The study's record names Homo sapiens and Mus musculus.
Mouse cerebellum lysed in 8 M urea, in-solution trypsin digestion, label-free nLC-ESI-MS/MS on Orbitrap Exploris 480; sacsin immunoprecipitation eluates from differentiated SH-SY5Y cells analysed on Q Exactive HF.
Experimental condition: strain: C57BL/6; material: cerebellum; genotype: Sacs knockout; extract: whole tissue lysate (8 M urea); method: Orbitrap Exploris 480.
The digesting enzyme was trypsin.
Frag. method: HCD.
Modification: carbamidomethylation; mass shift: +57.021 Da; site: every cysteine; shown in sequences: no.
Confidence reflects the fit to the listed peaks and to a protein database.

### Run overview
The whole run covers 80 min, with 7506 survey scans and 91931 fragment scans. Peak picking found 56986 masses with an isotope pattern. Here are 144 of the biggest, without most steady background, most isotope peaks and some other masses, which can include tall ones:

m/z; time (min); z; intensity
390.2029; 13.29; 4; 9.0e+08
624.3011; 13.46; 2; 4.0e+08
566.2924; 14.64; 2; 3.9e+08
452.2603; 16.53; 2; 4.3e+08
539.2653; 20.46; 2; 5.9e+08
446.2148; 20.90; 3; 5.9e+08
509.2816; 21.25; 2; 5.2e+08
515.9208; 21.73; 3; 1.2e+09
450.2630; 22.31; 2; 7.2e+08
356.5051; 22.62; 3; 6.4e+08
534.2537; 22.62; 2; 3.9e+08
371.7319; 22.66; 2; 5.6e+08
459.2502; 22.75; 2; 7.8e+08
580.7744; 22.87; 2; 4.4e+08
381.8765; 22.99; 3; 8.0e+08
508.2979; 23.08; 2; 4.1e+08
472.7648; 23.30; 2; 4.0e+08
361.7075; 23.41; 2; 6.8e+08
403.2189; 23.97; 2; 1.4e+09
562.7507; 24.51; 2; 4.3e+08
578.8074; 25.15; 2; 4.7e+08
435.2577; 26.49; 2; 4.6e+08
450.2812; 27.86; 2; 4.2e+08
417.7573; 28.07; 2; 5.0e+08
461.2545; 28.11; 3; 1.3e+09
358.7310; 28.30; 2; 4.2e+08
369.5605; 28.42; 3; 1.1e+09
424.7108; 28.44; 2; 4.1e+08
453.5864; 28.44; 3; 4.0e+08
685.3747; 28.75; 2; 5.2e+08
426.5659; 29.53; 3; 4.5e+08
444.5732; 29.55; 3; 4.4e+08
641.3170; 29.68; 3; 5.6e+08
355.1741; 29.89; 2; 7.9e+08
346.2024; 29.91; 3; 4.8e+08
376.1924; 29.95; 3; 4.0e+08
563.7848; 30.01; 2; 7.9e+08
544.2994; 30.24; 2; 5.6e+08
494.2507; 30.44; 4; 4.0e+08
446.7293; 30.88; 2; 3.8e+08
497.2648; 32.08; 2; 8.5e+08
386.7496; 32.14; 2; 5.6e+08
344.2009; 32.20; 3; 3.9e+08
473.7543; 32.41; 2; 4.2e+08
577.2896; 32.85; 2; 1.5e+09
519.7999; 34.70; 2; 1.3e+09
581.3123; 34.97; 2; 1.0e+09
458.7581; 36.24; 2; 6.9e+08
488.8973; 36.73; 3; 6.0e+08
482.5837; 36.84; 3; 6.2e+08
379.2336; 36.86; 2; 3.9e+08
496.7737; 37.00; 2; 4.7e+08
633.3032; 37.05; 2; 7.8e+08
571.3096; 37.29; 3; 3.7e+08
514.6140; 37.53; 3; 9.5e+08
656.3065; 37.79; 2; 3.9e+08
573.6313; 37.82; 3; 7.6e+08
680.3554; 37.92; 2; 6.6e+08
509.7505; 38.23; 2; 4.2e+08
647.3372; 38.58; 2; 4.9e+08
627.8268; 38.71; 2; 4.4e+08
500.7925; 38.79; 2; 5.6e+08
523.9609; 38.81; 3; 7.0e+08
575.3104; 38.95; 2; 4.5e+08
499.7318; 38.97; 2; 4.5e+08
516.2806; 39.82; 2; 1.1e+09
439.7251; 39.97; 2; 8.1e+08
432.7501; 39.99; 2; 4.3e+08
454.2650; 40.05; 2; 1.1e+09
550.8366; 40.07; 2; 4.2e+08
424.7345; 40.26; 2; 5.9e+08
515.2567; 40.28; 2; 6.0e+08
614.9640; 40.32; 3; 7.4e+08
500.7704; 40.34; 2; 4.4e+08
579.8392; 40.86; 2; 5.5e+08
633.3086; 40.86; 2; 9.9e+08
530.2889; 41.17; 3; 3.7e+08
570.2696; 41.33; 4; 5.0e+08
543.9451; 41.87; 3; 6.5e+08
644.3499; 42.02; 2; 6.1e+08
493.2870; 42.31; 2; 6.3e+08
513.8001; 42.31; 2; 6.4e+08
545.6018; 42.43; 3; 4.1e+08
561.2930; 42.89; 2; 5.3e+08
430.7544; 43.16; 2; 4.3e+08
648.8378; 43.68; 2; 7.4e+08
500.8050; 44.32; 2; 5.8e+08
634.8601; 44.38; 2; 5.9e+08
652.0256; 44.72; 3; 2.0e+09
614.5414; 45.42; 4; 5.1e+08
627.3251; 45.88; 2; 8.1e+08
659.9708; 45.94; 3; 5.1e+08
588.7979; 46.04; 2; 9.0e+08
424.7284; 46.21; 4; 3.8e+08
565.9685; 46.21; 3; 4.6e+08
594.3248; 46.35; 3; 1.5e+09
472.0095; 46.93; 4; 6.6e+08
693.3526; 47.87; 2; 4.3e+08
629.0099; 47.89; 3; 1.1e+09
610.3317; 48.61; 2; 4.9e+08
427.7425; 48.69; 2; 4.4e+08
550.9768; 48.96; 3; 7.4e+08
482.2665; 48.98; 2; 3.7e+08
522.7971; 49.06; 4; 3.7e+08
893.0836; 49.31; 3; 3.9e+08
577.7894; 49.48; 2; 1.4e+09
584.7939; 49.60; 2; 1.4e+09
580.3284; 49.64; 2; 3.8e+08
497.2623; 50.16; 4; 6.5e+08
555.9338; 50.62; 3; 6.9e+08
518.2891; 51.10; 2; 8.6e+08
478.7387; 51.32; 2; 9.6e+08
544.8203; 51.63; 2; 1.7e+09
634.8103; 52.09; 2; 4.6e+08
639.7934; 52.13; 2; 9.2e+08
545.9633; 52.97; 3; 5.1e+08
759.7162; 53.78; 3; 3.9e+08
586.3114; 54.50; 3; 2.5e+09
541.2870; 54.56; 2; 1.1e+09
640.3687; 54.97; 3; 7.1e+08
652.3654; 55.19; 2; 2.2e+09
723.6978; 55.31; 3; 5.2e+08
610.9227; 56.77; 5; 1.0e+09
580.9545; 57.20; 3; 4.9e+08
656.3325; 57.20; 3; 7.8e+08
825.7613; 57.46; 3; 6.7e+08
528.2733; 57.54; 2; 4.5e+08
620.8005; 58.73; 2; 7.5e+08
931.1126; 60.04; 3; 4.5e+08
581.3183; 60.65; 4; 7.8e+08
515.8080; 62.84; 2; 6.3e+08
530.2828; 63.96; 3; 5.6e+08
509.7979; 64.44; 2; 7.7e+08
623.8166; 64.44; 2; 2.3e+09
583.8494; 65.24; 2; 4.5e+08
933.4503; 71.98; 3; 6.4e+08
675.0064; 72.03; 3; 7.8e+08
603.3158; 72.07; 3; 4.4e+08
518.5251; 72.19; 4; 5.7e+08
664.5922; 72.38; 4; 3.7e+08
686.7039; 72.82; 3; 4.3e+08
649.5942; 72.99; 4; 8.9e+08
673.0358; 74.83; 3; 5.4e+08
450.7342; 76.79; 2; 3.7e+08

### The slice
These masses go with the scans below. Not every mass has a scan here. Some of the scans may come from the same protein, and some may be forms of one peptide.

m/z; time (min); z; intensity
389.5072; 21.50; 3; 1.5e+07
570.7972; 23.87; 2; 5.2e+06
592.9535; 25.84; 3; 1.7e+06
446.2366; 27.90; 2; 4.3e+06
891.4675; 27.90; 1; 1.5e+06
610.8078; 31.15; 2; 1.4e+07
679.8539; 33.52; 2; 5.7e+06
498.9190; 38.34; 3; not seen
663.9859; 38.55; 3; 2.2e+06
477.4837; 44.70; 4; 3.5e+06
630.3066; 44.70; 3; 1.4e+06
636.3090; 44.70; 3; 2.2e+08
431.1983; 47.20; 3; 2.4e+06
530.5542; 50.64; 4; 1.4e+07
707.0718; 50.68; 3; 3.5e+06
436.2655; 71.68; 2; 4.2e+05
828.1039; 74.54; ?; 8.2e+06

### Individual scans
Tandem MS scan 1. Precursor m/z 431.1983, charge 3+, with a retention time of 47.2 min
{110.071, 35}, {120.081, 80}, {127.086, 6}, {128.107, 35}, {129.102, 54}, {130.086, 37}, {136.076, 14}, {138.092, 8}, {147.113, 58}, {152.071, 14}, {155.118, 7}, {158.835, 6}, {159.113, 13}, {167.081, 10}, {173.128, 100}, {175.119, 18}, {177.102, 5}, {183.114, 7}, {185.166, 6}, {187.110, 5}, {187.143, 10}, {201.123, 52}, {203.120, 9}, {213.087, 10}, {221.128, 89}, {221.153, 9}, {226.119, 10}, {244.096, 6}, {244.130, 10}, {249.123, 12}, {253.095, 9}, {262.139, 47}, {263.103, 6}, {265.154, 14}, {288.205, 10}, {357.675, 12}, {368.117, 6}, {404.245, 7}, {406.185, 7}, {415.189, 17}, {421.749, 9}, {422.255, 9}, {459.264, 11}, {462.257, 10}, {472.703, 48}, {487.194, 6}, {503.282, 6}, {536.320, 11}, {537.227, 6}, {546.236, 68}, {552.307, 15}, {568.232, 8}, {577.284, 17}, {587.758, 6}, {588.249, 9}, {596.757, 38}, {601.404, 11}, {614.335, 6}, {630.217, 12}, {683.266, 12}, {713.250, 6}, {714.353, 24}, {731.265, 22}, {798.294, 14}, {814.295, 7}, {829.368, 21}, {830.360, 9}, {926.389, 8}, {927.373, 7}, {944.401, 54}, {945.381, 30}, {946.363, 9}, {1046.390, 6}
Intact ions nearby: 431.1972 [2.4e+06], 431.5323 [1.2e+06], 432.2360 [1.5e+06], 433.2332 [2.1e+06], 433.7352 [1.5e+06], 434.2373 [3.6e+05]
Proposed peptide: VTFDDHDTVDK [secure]
Protein: Heterogeneous nuclear ribonucleoprotein A3 (Hnrnpa3, Q8BG05)
Fragment assignments:
H immonium	110.071
F immonium	120.081
y(1)-H2O+	129.102
y(1)-NH3+	130.086
y(1)+	147.113
a(2)+	173.128
b(2)-H2O+	183.114
b(2)+	201.123
internal-TF-CO	221.128
y(2)-H2O+	244.130
internal-TF	249.123
internal-DH	253.095
y(2)+	262.139
internal-FD	263.103
y(6)++	357.675
y(7)-H2O++	406.185
y(7)++	415.189
y(4)+	462.257
y(8)++	472.703
y(9)-H2O++	537.227
y(9)++	546.236
y(5)+	577.284
y(10)-H2O++	587.758
y(10)-NH3++	588.249
y(10)++	596.757
y(6)+	714.353
y(7)+	829.368
y(8)-H2O+	926.389
y(8)-NH3+	927.373
y(8)+	944.401

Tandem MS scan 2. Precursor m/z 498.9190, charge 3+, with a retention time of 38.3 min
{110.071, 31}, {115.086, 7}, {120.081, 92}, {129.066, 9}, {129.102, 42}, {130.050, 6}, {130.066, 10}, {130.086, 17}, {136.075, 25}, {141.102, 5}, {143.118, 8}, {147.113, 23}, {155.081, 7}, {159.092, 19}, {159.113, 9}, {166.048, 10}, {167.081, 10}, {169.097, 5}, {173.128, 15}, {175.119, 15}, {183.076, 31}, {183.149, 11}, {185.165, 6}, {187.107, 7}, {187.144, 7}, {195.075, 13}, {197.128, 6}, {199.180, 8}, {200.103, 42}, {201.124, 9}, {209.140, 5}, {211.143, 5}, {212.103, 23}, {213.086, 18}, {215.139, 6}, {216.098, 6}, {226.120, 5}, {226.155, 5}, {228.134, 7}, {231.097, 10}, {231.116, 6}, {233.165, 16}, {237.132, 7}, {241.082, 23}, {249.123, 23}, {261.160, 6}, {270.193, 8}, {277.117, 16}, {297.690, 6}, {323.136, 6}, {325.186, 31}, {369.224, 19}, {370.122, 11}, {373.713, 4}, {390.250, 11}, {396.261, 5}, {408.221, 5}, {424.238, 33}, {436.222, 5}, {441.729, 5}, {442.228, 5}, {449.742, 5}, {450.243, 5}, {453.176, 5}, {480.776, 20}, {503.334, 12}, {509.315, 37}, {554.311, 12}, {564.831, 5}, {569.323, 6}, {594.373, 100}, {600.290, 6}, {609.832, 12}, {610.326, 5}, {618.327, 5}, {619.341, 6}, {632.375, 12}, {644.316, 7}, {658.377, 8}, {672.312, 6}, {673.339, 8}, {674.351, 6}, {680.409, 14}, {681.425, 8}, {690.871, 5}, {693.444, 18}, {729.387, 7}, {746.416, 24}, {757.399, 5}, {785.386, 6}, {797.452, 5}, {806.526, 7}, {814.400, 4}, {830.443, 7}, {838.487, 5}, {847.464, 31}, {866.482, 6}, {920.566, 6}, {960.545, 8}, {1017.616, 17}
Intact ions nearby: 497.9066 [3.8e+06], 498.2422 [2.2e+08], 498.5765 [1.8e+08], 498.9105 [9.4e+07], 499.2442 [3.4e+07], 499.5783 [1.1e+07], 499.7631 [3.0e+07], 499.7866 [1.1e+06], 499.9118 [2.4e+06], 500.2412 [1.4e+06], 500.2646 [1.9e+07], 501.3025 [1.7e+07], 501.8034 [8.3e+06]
Proposed peptide: EEEFLTNELSRK [secure]
Protein: Coiled-coil domain-containing protein 6 (Ccdc6, D3YZP9)
Fragment assignments:
F immonium	120.081
y(1)-H2O+	129.102
y(1)-NH3+	130.086
y(1)+	147.113
a(2)+	231.097
b(2)-H2O+	241.082
b(3)-H2O+	370.122
y(6)++	373.713
y(3)+	390.250
y(7)++	424.238
y(8)++	480.776
y(4)+	503.334
y(9)++	554.311
y(10)-H2O++	609.832
y(10)-NH3++	610.326
y(5)+	632.375
y(11)-H2O++	674.351
y(6)-NH3+	729.387
y(6)+	746.416
y(7)-NH3+	830.443
y(7)+	847.464
y(8)+	960.545
Probable co-eluting peptide: AQFEPNLVPKPPR [z=3] - y(1)+ 175.119, b(2)+ 200.103, y(3)+ 369.224, y(5)+ 594.373, y(6)+ 693.444, y(7)+ 806.526, y(8)+ 920.566, y(9)+ 1017.616

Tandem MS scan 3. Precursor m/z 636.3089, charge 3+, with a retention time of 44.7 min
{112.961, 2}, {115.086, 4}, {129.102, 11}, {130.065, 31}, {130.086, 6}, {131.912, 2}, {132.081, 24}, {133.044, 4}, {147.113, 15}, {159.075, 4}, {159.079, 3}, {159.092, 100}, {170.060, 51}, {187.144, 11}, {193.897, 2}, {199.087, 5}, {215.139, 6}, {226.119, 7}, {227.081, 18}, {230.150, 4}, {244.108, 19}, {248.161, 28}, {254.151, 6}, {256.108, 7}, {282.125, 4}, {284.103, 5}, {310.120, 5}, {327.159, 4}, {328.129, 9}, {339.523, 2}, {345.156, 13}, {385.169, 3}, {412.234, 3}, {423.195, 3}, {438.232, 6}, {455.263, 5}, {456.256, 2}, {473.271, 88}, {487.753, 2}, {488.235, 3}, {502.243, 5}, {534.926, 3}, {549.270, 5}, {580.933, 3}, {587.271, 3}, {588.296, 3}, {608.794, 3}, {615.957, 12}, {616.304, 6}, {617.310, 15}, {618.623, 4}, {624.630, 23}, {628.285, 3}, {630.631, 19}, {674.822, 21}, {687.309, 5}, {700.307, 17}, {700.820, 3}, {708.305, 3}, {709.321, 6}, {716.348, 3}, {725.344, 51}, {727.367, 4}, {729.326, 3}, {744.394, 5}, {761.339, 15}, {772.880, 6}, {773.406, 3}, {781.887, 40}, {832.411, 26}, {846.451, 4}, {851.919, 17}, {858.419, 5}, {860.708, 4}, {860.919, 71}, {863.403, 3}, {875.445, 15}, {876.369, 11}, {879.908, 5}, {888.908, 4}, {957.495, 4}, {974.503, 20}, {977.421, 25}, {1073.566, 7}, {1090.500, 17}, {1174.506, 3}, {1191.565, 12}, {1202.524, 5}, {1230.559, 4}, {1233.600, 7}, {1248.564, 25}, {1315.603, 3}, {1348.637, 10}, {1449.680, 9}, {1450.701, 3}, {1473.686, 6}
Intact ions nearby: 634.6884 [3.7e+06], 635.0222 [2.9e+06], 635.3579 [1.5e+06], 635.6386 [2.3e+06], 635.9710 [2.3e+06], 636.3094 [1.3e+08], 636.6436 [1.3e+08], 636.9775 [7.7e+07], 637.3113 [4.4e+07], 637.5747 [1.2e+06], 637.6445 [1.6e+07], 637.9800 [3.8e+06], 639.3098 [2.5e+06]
Proposed peptide: WGTLTDCVVMRDPQTK [secure]
Protein: Heterogeneous nuclear ribonucleoprotein A3 (Hnrnpa3, Q8BG05)
Fragment assignments:
y(1)-H2O+	129.102
y(1)-NH3+	130.086
C(cam) immonium	133.044
y(1)+	147.113
internal-GT	159.075
W immonium	159.092
internal-TL-CO	187.144
internal-TL	215.139
internal-PQ	226.119
y(2)-H2O+	230.150
b(2)+	244.108
y(2)+	248.161
b(3)+	345.156
y(4)-H2O+	455.263
y(4)+	473.271
y(8)++	487.753
internal-VMRD	502.243
y(5)+	588.296
y(10)-NH3++	608.794
y(10)++	617.310
parent-NH3+++	630.631
y(11)++	674.822
b(12)-NH3++	709.321
y(12)-H2O++	716.348
y(12)++	725.344
y(6)-NH3+	727.367
y(6)+	744.394
y(13)-H2O++	772.880
y(13)++	781.887
y(14)++	832.411
y(15)-H2O++	851.919
y(7)-NH3+	858.419
y(15)++	860.919
y(7)+	875.445
y(8)-NH3+	957.495
y(8)+	974.503
y(9)+	1073.566
y(10)+	1233.600
y(11)+	1348.637
y(12)+	1449.680

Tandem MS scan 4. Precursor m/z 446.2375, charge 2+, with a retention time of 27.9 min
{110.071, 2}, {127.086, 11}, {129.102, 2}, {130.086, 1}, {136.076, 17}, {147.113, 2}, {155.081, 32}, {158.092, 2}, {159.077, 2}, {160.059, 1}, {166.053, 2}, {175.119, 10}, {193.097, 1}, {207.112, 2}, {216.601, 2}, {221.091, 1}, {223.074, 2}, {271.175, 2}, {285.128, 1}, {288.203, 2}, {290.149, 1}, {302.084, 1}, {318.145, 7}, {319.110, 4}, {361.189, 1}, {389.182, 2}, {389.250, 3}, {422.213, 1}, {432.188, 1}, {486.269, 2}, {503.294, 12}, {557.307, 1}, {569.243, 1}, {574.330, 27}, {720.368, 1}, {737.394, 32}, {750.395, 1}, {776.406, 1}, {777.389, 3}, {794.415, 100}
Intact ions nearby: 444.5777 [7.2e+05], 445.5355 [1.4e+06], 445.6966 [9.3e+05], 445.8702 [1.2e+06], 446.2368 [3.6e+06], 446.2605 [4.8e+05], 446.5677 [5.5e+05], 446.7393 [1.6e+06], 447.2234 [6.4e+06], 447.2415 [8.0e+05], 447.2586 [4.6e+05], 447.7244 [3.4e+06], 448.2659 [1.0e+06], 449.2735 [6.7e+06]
Proposed peptide: PGYANTLR [secure]
Protein: Solute carrier family 25 member 3 (Slc25a3, Q8VEM8)
Fragment assignments:
a(2)+	127.086
Y immonium	136.076
b(2)+	155.081
y(1)-NH3+	158.092
y(1)+	175.119
internal-GY-CO	193.097
internal-GY	221.091
y(2)-NH3+	271.175
y(2)+	288.203
a(3)+	290.149
b(3)+	318.145
a(4)+	361.189
b(4)+	389.182
y(3)+	389.250
y(4)-NH3+	486.269
y(4)+	503.294
y(5)-NH3+	557.307
y(5)+	574.330
y(6)-NH3+	720.368
y(6)+	737.394
y(7)-H2O+	776.406
y(7)-NH3+	777.389
y(7)+	794.415

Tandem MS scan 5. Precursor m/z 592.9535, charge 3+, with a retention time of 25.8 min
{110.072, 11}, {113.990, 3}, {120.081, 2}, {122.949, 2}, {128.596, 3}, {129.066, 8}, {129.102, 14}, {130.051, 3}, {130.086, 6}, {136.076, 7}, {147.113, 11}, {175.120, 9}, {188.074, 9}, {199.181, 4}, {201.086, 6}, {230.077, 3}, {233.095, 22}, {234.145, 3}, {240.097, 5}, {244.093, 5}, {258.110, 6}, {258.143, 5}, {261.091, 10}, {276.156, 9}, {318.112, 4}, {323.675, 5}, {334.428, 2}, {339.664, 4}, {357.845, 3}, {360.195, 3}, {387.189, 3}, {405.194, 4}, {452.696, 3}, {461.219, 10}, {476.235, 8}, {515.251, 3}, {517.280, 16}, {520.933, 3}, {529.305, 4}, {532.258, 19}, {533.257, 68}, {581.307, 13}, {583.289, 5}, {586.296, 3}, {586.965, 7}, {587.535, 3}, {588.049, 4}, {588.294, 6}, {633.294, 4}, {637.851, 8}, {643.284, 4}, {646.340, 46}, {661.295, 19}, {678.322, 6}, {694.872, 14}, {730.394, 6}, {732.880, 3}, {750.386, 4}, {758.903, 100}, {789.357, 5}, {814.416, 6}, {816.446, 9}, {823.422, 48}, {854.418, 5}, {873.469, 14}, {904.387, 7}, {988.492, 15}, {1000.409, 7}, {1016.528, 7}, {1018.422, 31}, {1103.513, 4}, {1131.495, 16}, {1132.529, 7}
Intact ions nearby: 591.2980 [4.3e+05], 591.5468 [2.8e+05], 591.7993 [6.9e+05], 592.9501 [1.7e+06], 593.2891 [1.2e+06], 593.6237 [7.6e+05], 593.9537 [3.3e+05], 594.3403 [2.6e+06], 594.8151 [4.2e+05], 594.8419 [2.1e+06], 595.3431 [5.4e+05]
Proposed peptide: KGSGMAEQDGGLIGAEEK [secure]
Protein: Amyloid beta precursor like protein 2 (Aplp2, Q06335)
Fragment assignments:
internal-GA	129.066
y(1)-H2O+	129.102
y(1)-NH3+	130.086
y(1)+	147.113
internal-AE	201.086
internal-DGG	230.077
internal-EQ-H2O	240.097
internal-QD	244.093
internal-EQ	258.110
y(2)-H2O+	258.143
y(2)+	276.156
y(6)++	323.675
y(3)-H2O+	387.189
y(3)+	405.194
b(9)++	452.696
b(5)+	461.219
y(4)+	476.235
y(5)-H2O+	515.251
b(6)+	532.258
y(5)+	533.257
b(7)-H2O+	643.284
y(6)+	646.340
b(7)+	661.295
b(15)-NH3++	678.322
b(8)+	789.357
y(8)+	816.446
y(9)+	873.469
b(9)+	904.387
y(10)+	988.492
b(11)-H2O+	1000.409
b(11)+	1018.422

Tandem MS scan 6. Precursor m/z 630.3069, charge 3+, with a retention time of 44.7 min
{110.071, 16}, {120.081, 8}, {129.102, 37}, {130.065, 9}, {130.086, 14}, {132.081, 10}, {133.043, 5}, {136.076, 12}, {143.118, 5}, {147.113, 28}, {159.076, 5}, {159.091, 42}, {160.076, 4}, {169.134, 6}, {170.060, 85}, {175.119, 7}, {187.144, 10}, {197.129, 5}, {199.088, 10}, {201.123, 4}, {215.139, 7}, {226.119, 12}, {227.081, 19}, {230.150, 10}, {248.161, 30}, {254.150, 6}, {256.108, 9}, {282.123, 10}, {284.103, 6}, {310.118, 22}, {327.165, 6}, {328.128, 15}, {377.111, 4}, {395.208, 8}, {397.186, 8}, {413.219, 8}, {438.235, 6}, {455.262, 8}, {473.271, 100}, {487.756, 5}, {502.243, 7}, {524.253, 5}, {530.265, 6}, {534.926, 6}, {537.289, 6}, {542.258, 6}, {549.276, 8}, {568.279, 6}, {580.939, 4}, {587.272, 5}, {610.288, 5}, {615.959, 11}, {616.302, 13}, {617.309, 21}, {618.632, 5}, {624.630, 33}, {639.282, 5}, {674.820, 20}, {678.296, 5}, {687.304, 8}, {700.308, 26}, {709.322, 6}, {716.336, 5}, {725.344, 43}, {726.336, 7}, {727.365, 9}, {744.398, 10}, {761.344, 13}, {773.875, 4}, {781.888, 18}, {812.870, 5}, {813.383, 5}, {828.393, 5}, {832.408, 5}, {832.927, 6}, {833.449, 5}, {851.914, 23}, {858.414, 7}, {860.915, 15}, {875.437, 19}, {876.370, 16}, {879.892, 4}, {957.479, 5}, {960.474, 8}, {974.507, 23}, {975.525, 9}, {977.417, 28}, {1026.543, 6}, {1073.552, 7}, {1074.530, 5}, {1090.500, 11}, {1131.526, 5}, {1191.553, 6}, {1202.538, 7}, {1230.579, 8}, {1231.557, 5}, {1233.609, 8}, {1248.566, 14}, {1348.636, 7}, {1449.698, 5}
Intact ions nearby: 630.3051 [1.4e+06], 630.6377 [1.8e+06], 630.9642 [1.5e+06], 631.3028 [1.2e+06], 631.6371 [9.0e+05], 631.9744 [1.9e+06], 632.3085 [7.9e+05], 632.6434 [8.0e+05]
Proposed peptide: unknown

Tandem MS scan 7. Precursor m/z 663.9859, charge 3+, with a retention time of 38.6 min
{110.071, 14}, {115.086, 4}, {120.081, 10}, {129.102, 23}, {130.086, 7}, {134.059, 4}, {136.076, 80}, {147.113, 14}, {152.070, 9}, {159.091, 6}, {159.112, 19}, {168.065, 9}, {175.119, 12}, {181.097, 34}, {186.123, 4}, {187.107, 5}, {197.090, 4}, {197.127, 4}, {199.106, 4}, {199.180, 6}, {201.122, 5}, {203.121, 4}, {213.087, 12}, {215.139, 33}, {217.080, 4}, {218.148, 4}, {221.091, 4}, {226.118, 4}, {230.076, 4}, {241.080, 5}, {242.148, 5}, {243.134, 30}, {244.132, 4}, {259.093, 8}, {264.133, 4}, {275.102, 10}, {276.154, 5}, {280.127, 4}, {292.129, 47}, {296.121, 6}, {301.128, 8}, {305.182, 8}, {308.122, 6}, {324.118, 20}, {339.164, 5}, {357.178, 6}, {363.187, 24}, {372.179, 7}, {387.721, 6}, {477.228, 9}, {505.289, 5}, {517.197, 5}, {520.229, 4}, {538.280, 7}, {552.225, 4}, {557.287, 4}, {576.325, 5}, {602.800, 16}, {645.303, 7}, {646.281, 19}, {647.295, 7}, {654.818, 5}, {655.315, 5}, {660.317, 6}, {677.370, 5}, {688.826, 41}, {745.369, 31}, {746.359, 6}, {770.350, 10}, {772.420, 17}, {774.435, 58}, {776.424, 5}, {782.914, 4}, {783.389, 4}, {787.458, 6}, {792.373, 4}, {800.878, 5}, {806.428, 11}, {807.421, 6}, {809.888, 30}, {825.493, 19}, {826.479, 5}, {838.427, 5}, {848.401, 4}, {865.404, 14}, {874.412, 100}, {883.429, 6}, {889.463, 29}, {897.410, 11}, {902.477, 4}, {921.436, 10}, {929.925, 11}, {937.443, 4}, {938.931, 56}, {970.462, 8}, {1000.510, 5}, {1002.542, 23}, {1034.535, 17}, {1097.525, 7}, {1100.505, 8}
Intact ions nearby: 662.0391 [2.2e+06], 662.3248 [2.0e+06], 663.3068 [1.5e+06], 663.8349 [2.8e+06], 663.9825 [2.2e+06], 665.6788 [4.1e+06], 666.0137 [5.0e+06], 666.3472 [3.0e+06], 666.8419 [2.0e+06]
Proposed peptide: IEEELGDEARFAGHNFR [secure]
Protein: Gamma-enolase (Eno2, P17183)
Fragment assignments:
H immonium	110.071
F immonium	120.081
y(1)+	175.119
a(2)+	215.139
b(2)+	243.134
b(3)+	372.179
y(9)++	538.280
y(10)++	602.800
b(11)++	645.303
y(11)++	660.317
y(12)++	688.826
y(13)++	745.369
y(14)-H2O++	800.878
y(14)++	809.888
y(15)-H2O++	865.404
y(15)++	874.412
y(16)-H2O++	929.925
y(16)++	938.931

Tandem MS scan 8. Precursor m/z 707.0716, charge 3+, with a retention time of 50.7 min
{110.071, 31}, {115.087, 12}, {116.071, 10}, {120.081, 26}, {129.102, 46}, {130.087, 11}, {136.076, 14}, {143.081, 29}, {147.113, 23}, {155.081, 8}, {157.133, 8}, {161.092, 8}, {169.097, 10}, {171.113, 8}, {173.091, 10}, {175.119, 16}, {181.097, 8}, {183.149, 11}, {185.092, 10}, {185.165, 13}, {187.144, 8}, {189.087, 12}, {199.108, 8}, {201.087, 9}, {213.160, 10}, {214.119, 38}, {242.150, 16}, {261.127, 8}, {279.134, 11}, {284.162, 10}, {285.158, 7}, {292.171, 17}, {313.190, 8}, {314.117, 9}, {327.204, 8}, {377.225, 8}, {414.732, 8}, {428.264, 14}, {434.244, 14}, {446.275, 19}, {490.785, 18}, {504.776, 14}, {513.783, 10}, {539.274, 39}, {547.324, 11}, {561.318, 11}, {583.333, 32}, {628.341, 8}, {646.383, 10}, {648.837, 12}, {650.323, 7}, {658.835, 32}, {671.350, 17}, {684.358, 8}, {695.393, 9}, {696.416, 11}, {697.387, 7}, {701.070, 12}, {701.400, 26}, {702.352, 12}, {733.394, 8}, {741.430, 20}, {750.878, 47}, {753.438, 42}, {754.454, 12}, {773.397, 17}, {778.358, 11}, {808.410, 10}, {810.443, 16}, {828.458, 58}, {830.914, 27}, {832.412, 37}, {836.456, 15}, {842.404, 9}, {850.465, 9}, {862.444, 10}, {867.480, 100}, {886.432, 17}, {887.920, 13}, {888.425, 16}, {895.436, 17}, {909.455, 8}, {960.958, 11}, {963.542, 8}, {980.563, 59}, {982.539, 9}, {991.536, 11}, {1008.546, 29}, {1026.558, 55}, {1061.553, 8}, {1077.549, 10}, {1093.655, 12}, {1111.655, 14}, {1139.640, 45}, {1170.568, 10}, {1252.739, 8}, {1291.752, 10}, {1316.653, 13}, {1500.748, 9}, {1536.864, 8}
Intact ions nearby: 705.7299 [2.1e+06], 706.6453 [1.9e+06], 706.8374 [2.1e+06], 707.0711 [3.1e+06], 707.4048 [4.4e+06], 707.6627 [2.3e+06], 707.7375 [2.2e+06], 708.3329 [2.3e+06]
Proposed peptide: LREQTLSPTIINGLHSIAR [secure]
Protein: Protein transport protein Sec31A (Sec31a, Q3UPL0)
Fragment assignments:
H immonium	110.071
internal-GL	171.113
y(1)+	175.119
internal-PT-H2O	181.097
internal-SP	185.092
internal-PT	199.108
internal-ING	285.158
y(5)++	292.171
y(7)++	377.225
b(7)++	414.732
y(4)-H2O+	428.264
y(8)++	434.244
y(4)+	446.275
y(9)++	490.785
b(9)-H2O++	504.776
b(9)++	513.783
y(10)++	547.324
b(10)-H2O++	561.318
y(5)+	583.333
b(5)+	628.341
y(12)++	646.383
y(6)+	696.416
parent-H2O+++	701.070
parent-NH3+++	701.400
b(6)+	741.430
y(7)+	753.438
b(7)-H2O+	810.443
b(7)+	828.458
y(8)-NH3+	850.465
y(8)+	867.480
y(9)-NH3+	963.542
y(9)+	980.563
b(9)-H2O+	1008.546
b(9)+	1026.558
y(10)+	1093.655
a(10)+	1111.655
b(10)+	1139.640
b(11)+	1252.739
y(12)+	1291.752
b(14)+	1536.864

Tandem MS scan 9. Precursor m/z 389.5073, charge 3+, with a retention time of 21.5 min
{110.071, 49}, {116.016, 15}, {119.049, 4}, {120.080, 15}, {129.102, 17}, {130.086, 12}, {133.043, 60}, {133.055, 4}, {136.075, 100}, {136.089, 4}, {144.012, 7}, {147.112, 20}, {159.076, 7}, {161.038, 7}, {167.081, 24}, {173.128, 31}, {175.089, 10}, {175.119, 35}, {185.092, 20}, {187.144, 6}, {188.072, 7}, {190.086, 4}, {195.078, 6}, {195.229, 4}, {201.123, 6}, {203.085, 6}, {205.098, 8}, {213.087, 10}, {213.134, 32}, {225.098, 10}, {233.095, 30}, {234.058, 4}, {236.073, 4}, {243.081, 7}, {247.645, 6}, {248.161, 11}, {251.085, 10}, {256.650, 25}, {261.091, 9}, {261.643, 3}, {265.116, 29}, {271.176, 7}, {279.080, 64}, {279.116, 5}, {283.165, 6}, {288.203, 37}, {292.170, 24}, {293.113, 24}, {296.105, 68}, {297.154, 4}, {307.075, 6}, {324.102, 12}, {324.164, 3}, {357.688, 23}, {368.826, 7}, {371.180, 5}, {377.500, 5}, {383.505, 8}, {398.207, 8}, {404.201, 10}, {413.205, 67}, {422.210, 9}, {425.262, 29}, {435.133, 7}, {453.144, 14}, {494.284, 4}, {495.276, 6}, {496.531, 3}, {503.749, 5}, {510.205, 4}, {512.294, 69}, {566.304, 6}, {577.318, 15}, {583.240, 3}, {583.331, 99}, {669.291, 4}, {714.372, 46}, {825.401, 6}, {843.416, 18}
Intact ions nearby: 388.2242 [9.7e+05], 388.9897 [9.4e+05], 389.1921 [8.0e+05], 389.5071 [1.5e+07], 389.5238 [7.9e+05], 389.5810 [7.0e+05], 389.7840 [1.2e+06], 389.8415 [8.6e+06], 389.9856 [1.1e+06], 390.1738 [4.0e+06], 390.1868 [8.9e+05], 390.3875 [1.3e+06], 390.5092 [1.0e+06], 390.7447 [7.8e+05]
Proposed peptide: CYEMASHLR [secure]
Protein: Profilin-1 (Pfn1, P62962)
Fragment assignments:
H immonium	110.071
a(1)+	133.043
Y immonium	136.075
internal-AS	159.076
internal-MA-CO	175.089
y(1)+	175.119
internal-MA	203.085
y(3)++	213.134
internal-SH	225.098
internal-EM-CO	233.095
internal-EM-H2O	243.081
y(4)-H2O++	247.645
y(4)++	256.650
internal-EM	261.091
internal-YE-CO	265.116
y(2)-NH3+	271.176
y(5)-H2O++	283.165
y(2)+	288.203
y(5)++	292.170
internal-YE	293.113
a(2)+	296.105
b(2)+	324.102
y(6)++	357.688
parent-H2O+++	383.505
y(7)-H2O++	413.205
y(7)++	422.210
y(3)+	425.262
b(3)-H2O+	435.133
b(3)+	453.144
y(4)-H2O+	494.284
y(4)+	512.294
y(5)-NH3+	566.304
y(5)+	583.331
y(6)+	714.372
y(7)-H2O+	825.401
y(7)+	843.416

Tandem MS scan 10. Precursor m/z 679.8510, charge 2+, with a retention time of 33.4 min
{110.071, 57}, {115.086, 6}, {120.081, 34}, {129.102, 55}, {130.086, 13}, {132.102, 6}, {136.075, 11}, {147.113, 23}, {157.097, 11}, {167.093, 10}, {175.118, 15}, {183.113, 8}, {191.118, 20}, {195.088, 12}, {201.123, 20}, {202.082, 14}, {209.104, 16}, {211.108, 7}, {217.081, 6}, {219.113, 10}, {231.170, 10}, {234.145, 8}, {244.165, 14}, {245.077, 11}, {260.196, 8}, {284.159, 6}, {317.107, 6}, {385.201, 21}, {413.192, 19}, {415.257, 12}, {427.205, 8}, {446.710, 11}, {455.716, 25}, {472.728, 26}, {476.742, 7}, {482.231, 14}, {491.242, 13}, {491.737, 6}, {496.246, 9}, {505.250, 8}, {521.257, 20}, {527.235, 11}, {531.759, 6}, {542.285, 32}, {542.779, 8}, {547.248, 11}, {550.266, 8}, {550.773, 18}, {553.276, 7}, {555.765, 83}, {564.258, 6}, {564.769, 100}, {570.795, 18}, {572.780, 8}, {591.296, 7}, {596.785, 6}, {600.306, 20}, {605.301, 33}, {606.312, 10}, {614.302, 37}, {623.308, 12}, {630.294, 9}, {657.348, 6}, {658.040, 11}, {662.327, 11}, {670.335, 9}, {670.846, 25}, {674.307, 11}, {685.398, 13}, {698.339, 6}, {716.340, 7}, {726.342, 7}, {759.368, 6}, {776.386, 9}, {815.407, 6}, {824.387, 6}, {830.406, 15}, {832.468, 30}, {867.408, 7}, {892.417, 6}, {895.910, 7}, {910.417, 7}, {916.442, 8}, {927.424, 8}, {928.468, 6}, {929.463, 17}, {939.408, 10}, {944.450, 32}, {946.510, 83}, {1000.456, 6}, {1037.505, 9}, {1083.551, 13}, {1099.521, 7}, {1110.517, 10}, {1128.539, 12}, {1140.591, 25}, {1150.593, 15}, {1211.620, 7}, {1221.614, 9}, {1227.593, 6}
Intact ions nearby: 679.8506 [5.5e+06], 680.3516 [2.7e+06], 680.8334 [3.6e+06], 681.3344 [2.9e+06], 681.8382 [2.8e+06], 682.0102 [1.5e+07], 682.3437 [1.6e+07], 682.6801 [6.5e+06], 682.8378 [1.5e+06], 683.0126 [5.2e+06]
Proposed peptide: FAGHNFRNPSVL [secure]
Protein: Gamma-enolase (Eno2, P17183)
Fragment assignments:
H immonium	110.071
F immonium	120.081
y(1)+	132.102
internal-GH-CO	167.093
a(2)+	191.118
internal-GH	195.088
b(2)+	219.113
y(2)+	231.170
internal-PSV	284.159
a(4)+	385.201
b(4)+	413.192
y(4)+	415.257
b(8)++	472.728
b(9)++	521.257
b(5)+	527.235
y(9)++	542.285
b(10)-H2O++	555.765
b(10)++	564.769
y(10)++	570.795
b(11)-H2O++	605.301
y(11)++	606.312
b(11)++	614.302
parent-H2O++	670.846
b(6)+	674.307
y(6)+	685.398
b(7)+	830.406
y(7)+	832.468
b(8)-NH3+	927.424
b(8)+	944.450
y(8)+	946.510
b(10)-H2O+	1110.517
b(10)+	1128.539
y(10)+	1140.591
y(11)+	1211.620
b(11)+	1227.593

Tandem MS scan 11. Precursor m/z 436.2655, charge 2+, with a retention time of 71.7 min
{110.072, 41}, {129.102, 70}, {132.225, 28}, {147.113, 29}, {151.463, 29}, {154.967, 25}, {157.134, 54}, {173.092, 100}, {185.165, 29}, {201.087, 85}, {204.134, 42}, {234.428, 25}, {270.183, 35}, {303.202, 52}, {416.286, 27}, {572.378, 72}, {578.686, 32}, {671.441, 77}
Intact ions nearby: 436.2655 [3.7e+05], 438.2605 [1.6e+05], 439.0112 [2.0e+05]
Proposed peptide: AEVGVLVGK [secure]
Protein: Profilin-1 (Pfn1, P62962)
Fragment assignments:
y(1)-H2O+	129.102
y(1)+	147.113
a(2)+	173.092
b(2)+	201.087
y(2)+	204.134
internal-GVL	270.183
y(3)+	303.202
y(4)+	416.286
y(6)+	572.378
y(7)+	671.441

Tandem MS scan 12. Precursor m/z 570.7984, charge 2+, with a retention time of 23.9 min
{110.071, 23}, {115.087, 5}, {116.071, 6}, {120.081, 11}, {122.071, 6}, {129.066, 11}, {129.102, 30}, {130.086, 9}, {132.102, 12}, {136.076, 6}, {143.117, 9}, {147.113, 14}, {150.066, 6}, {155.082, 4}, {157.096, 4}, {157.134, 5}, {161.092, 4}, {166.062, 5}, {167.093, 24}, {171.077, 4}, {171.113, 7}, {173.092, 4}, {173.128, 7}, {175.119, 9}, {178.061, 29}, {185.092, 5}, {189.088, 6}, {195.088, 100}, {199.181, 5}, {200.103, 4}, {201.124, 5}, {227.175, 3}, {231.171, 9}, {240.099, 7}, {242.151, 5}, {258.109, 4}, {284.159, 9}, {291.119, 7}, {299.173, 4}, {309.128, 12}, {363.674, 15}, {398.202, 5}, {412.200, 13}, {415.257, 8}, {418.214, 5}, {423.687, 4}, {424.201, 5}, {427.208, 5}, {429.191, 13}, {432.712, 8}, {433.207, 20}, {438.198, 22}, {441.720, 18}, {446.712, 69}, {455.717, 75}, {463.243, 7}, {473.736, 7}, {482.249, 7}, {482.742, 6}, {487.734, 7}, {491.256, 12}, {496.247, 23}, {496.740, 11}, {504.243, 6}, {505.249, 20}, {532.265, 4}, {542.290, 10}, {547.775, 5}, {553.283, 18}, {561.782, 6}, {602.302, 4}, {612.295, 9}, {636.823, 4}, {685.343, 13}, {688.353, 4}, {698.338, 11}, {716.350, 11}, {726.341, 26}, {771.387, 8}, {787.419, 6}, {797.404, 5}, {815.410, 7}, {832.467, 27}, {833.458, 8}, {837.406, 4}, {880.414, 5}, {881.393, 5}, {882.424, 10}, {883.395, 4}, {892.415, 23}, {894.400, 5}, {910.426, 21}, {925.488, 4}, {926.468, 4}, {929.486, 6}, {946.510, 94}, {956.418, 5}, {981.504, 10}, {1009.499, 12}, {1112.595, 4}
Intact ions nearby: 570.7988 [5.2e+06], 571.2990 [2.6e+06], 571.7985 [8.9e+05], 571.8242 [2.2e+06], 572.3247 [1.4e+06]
Against scan 10, the neutral mass is about 218.11 Da lighter. Recurring here: that scan's y(1)+, y(2)+, y(4)+, y(7)+, y(8)+ and y(9)++. Moved by the same mass, divided by the ion's charge: that scan's b(4)+ to 195.088 (b(2)+ here), b(5)+ to 309.128 (b(3)+ here), b(7)+ to 612.295 (b(5)+ here), b(8)+ to 726.341 (b(6)+ here), b(8)++ to 363.674 (b(6)++ here).
Proposed peptide: GHNFRNPSVL [secure]
Protein: Gamma-enolase (Eno2, P17183)
Fragment assignments:
H immonium	110.071
F immonium	120.081
y(1)+	132.102
internal-PS-CO	157.096
a(2)+	167.093
internal-PS	185.092
b(2)+	195.088
y(2)+	231.171
internal-PSV	284.159
b(3)-H2O+	291.119
b(3)+	309.128
b(6)++	363.674
internal-NPSV	398.202
b(7)++	412.200
y(4)+	415.257
b(8)-H2O++	446.712
b(8)++	455.717
b(9)-H2O++	496.247
b(9)-NH3++	496.740
b(9)++	505.249
internal-NFRN	532.265
y(9)++	542.290
b(5)+	612.295
b(6)+	726.341
y(7)+	832.467
b(8)-H2O+	892.415
b(8)+	910.426
y(8)-NH3+	929.486
y(8)+	946.510
a(9)+	981.504
b(9)+	1009.499

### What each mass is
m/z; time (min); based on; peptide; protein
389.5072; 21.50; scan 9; CYEMASHLR; Pfn1
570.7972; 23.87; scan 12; GHNFRNPSVL; Eno2
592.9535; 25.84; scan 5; KGSGMAEQDGGLIGAEEK; Aplp2
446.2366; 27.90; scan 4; PGYANTLR; Slc25a3
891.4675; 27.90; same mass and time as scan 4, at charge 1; PGYANTLR; Slc25a3
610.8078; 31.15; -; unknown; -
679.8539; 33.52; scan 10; FAGHNFRNPSVL; Eno2
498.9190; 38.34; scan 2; EEEFLTNELSRK; Ccdc6
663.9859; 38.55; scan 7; IEEELGDEARFAGHNFR; Eno2
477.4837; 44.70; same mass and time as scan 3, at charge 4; WGTLTDCVVMRDPQTK; Hnrnpa3
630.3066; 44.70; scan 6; unknown; -
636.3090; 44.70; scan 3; WGTLTDCVVMRDPQTK; Hnrnpa3
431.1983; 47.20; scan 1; VTFDDHDTVDK; Hnrnpa3
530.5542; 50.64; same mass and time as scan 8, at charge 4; LREQTLSPTIINGLHSIAR; Sec31a
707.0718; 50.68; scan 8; LREQTLSPTIINGLHSIAR; Sec31a
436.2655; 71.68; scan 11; AEVGVLVGK; Pfn1
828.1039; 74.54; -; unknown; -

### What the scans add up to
- Scans 1 and 3: 2 peptides of Heterogeneous nuclear ribonucleoprotein A3 (Hnrnpa3, Q8BG05). These scans cover residues 58-73 and 172-182 of its 379 residues.
- Scans 7, 10 and 12: 3 peptides of Gamma-enolase (Eno2, P17183). These scans cover residues 413-434 of its 434 residues.
- Scans 9 and 11: 2 peptides of Profilin-1 (Pfn1, P62962). These scans cover residues 46-54 and 128-136 of its 140 residues.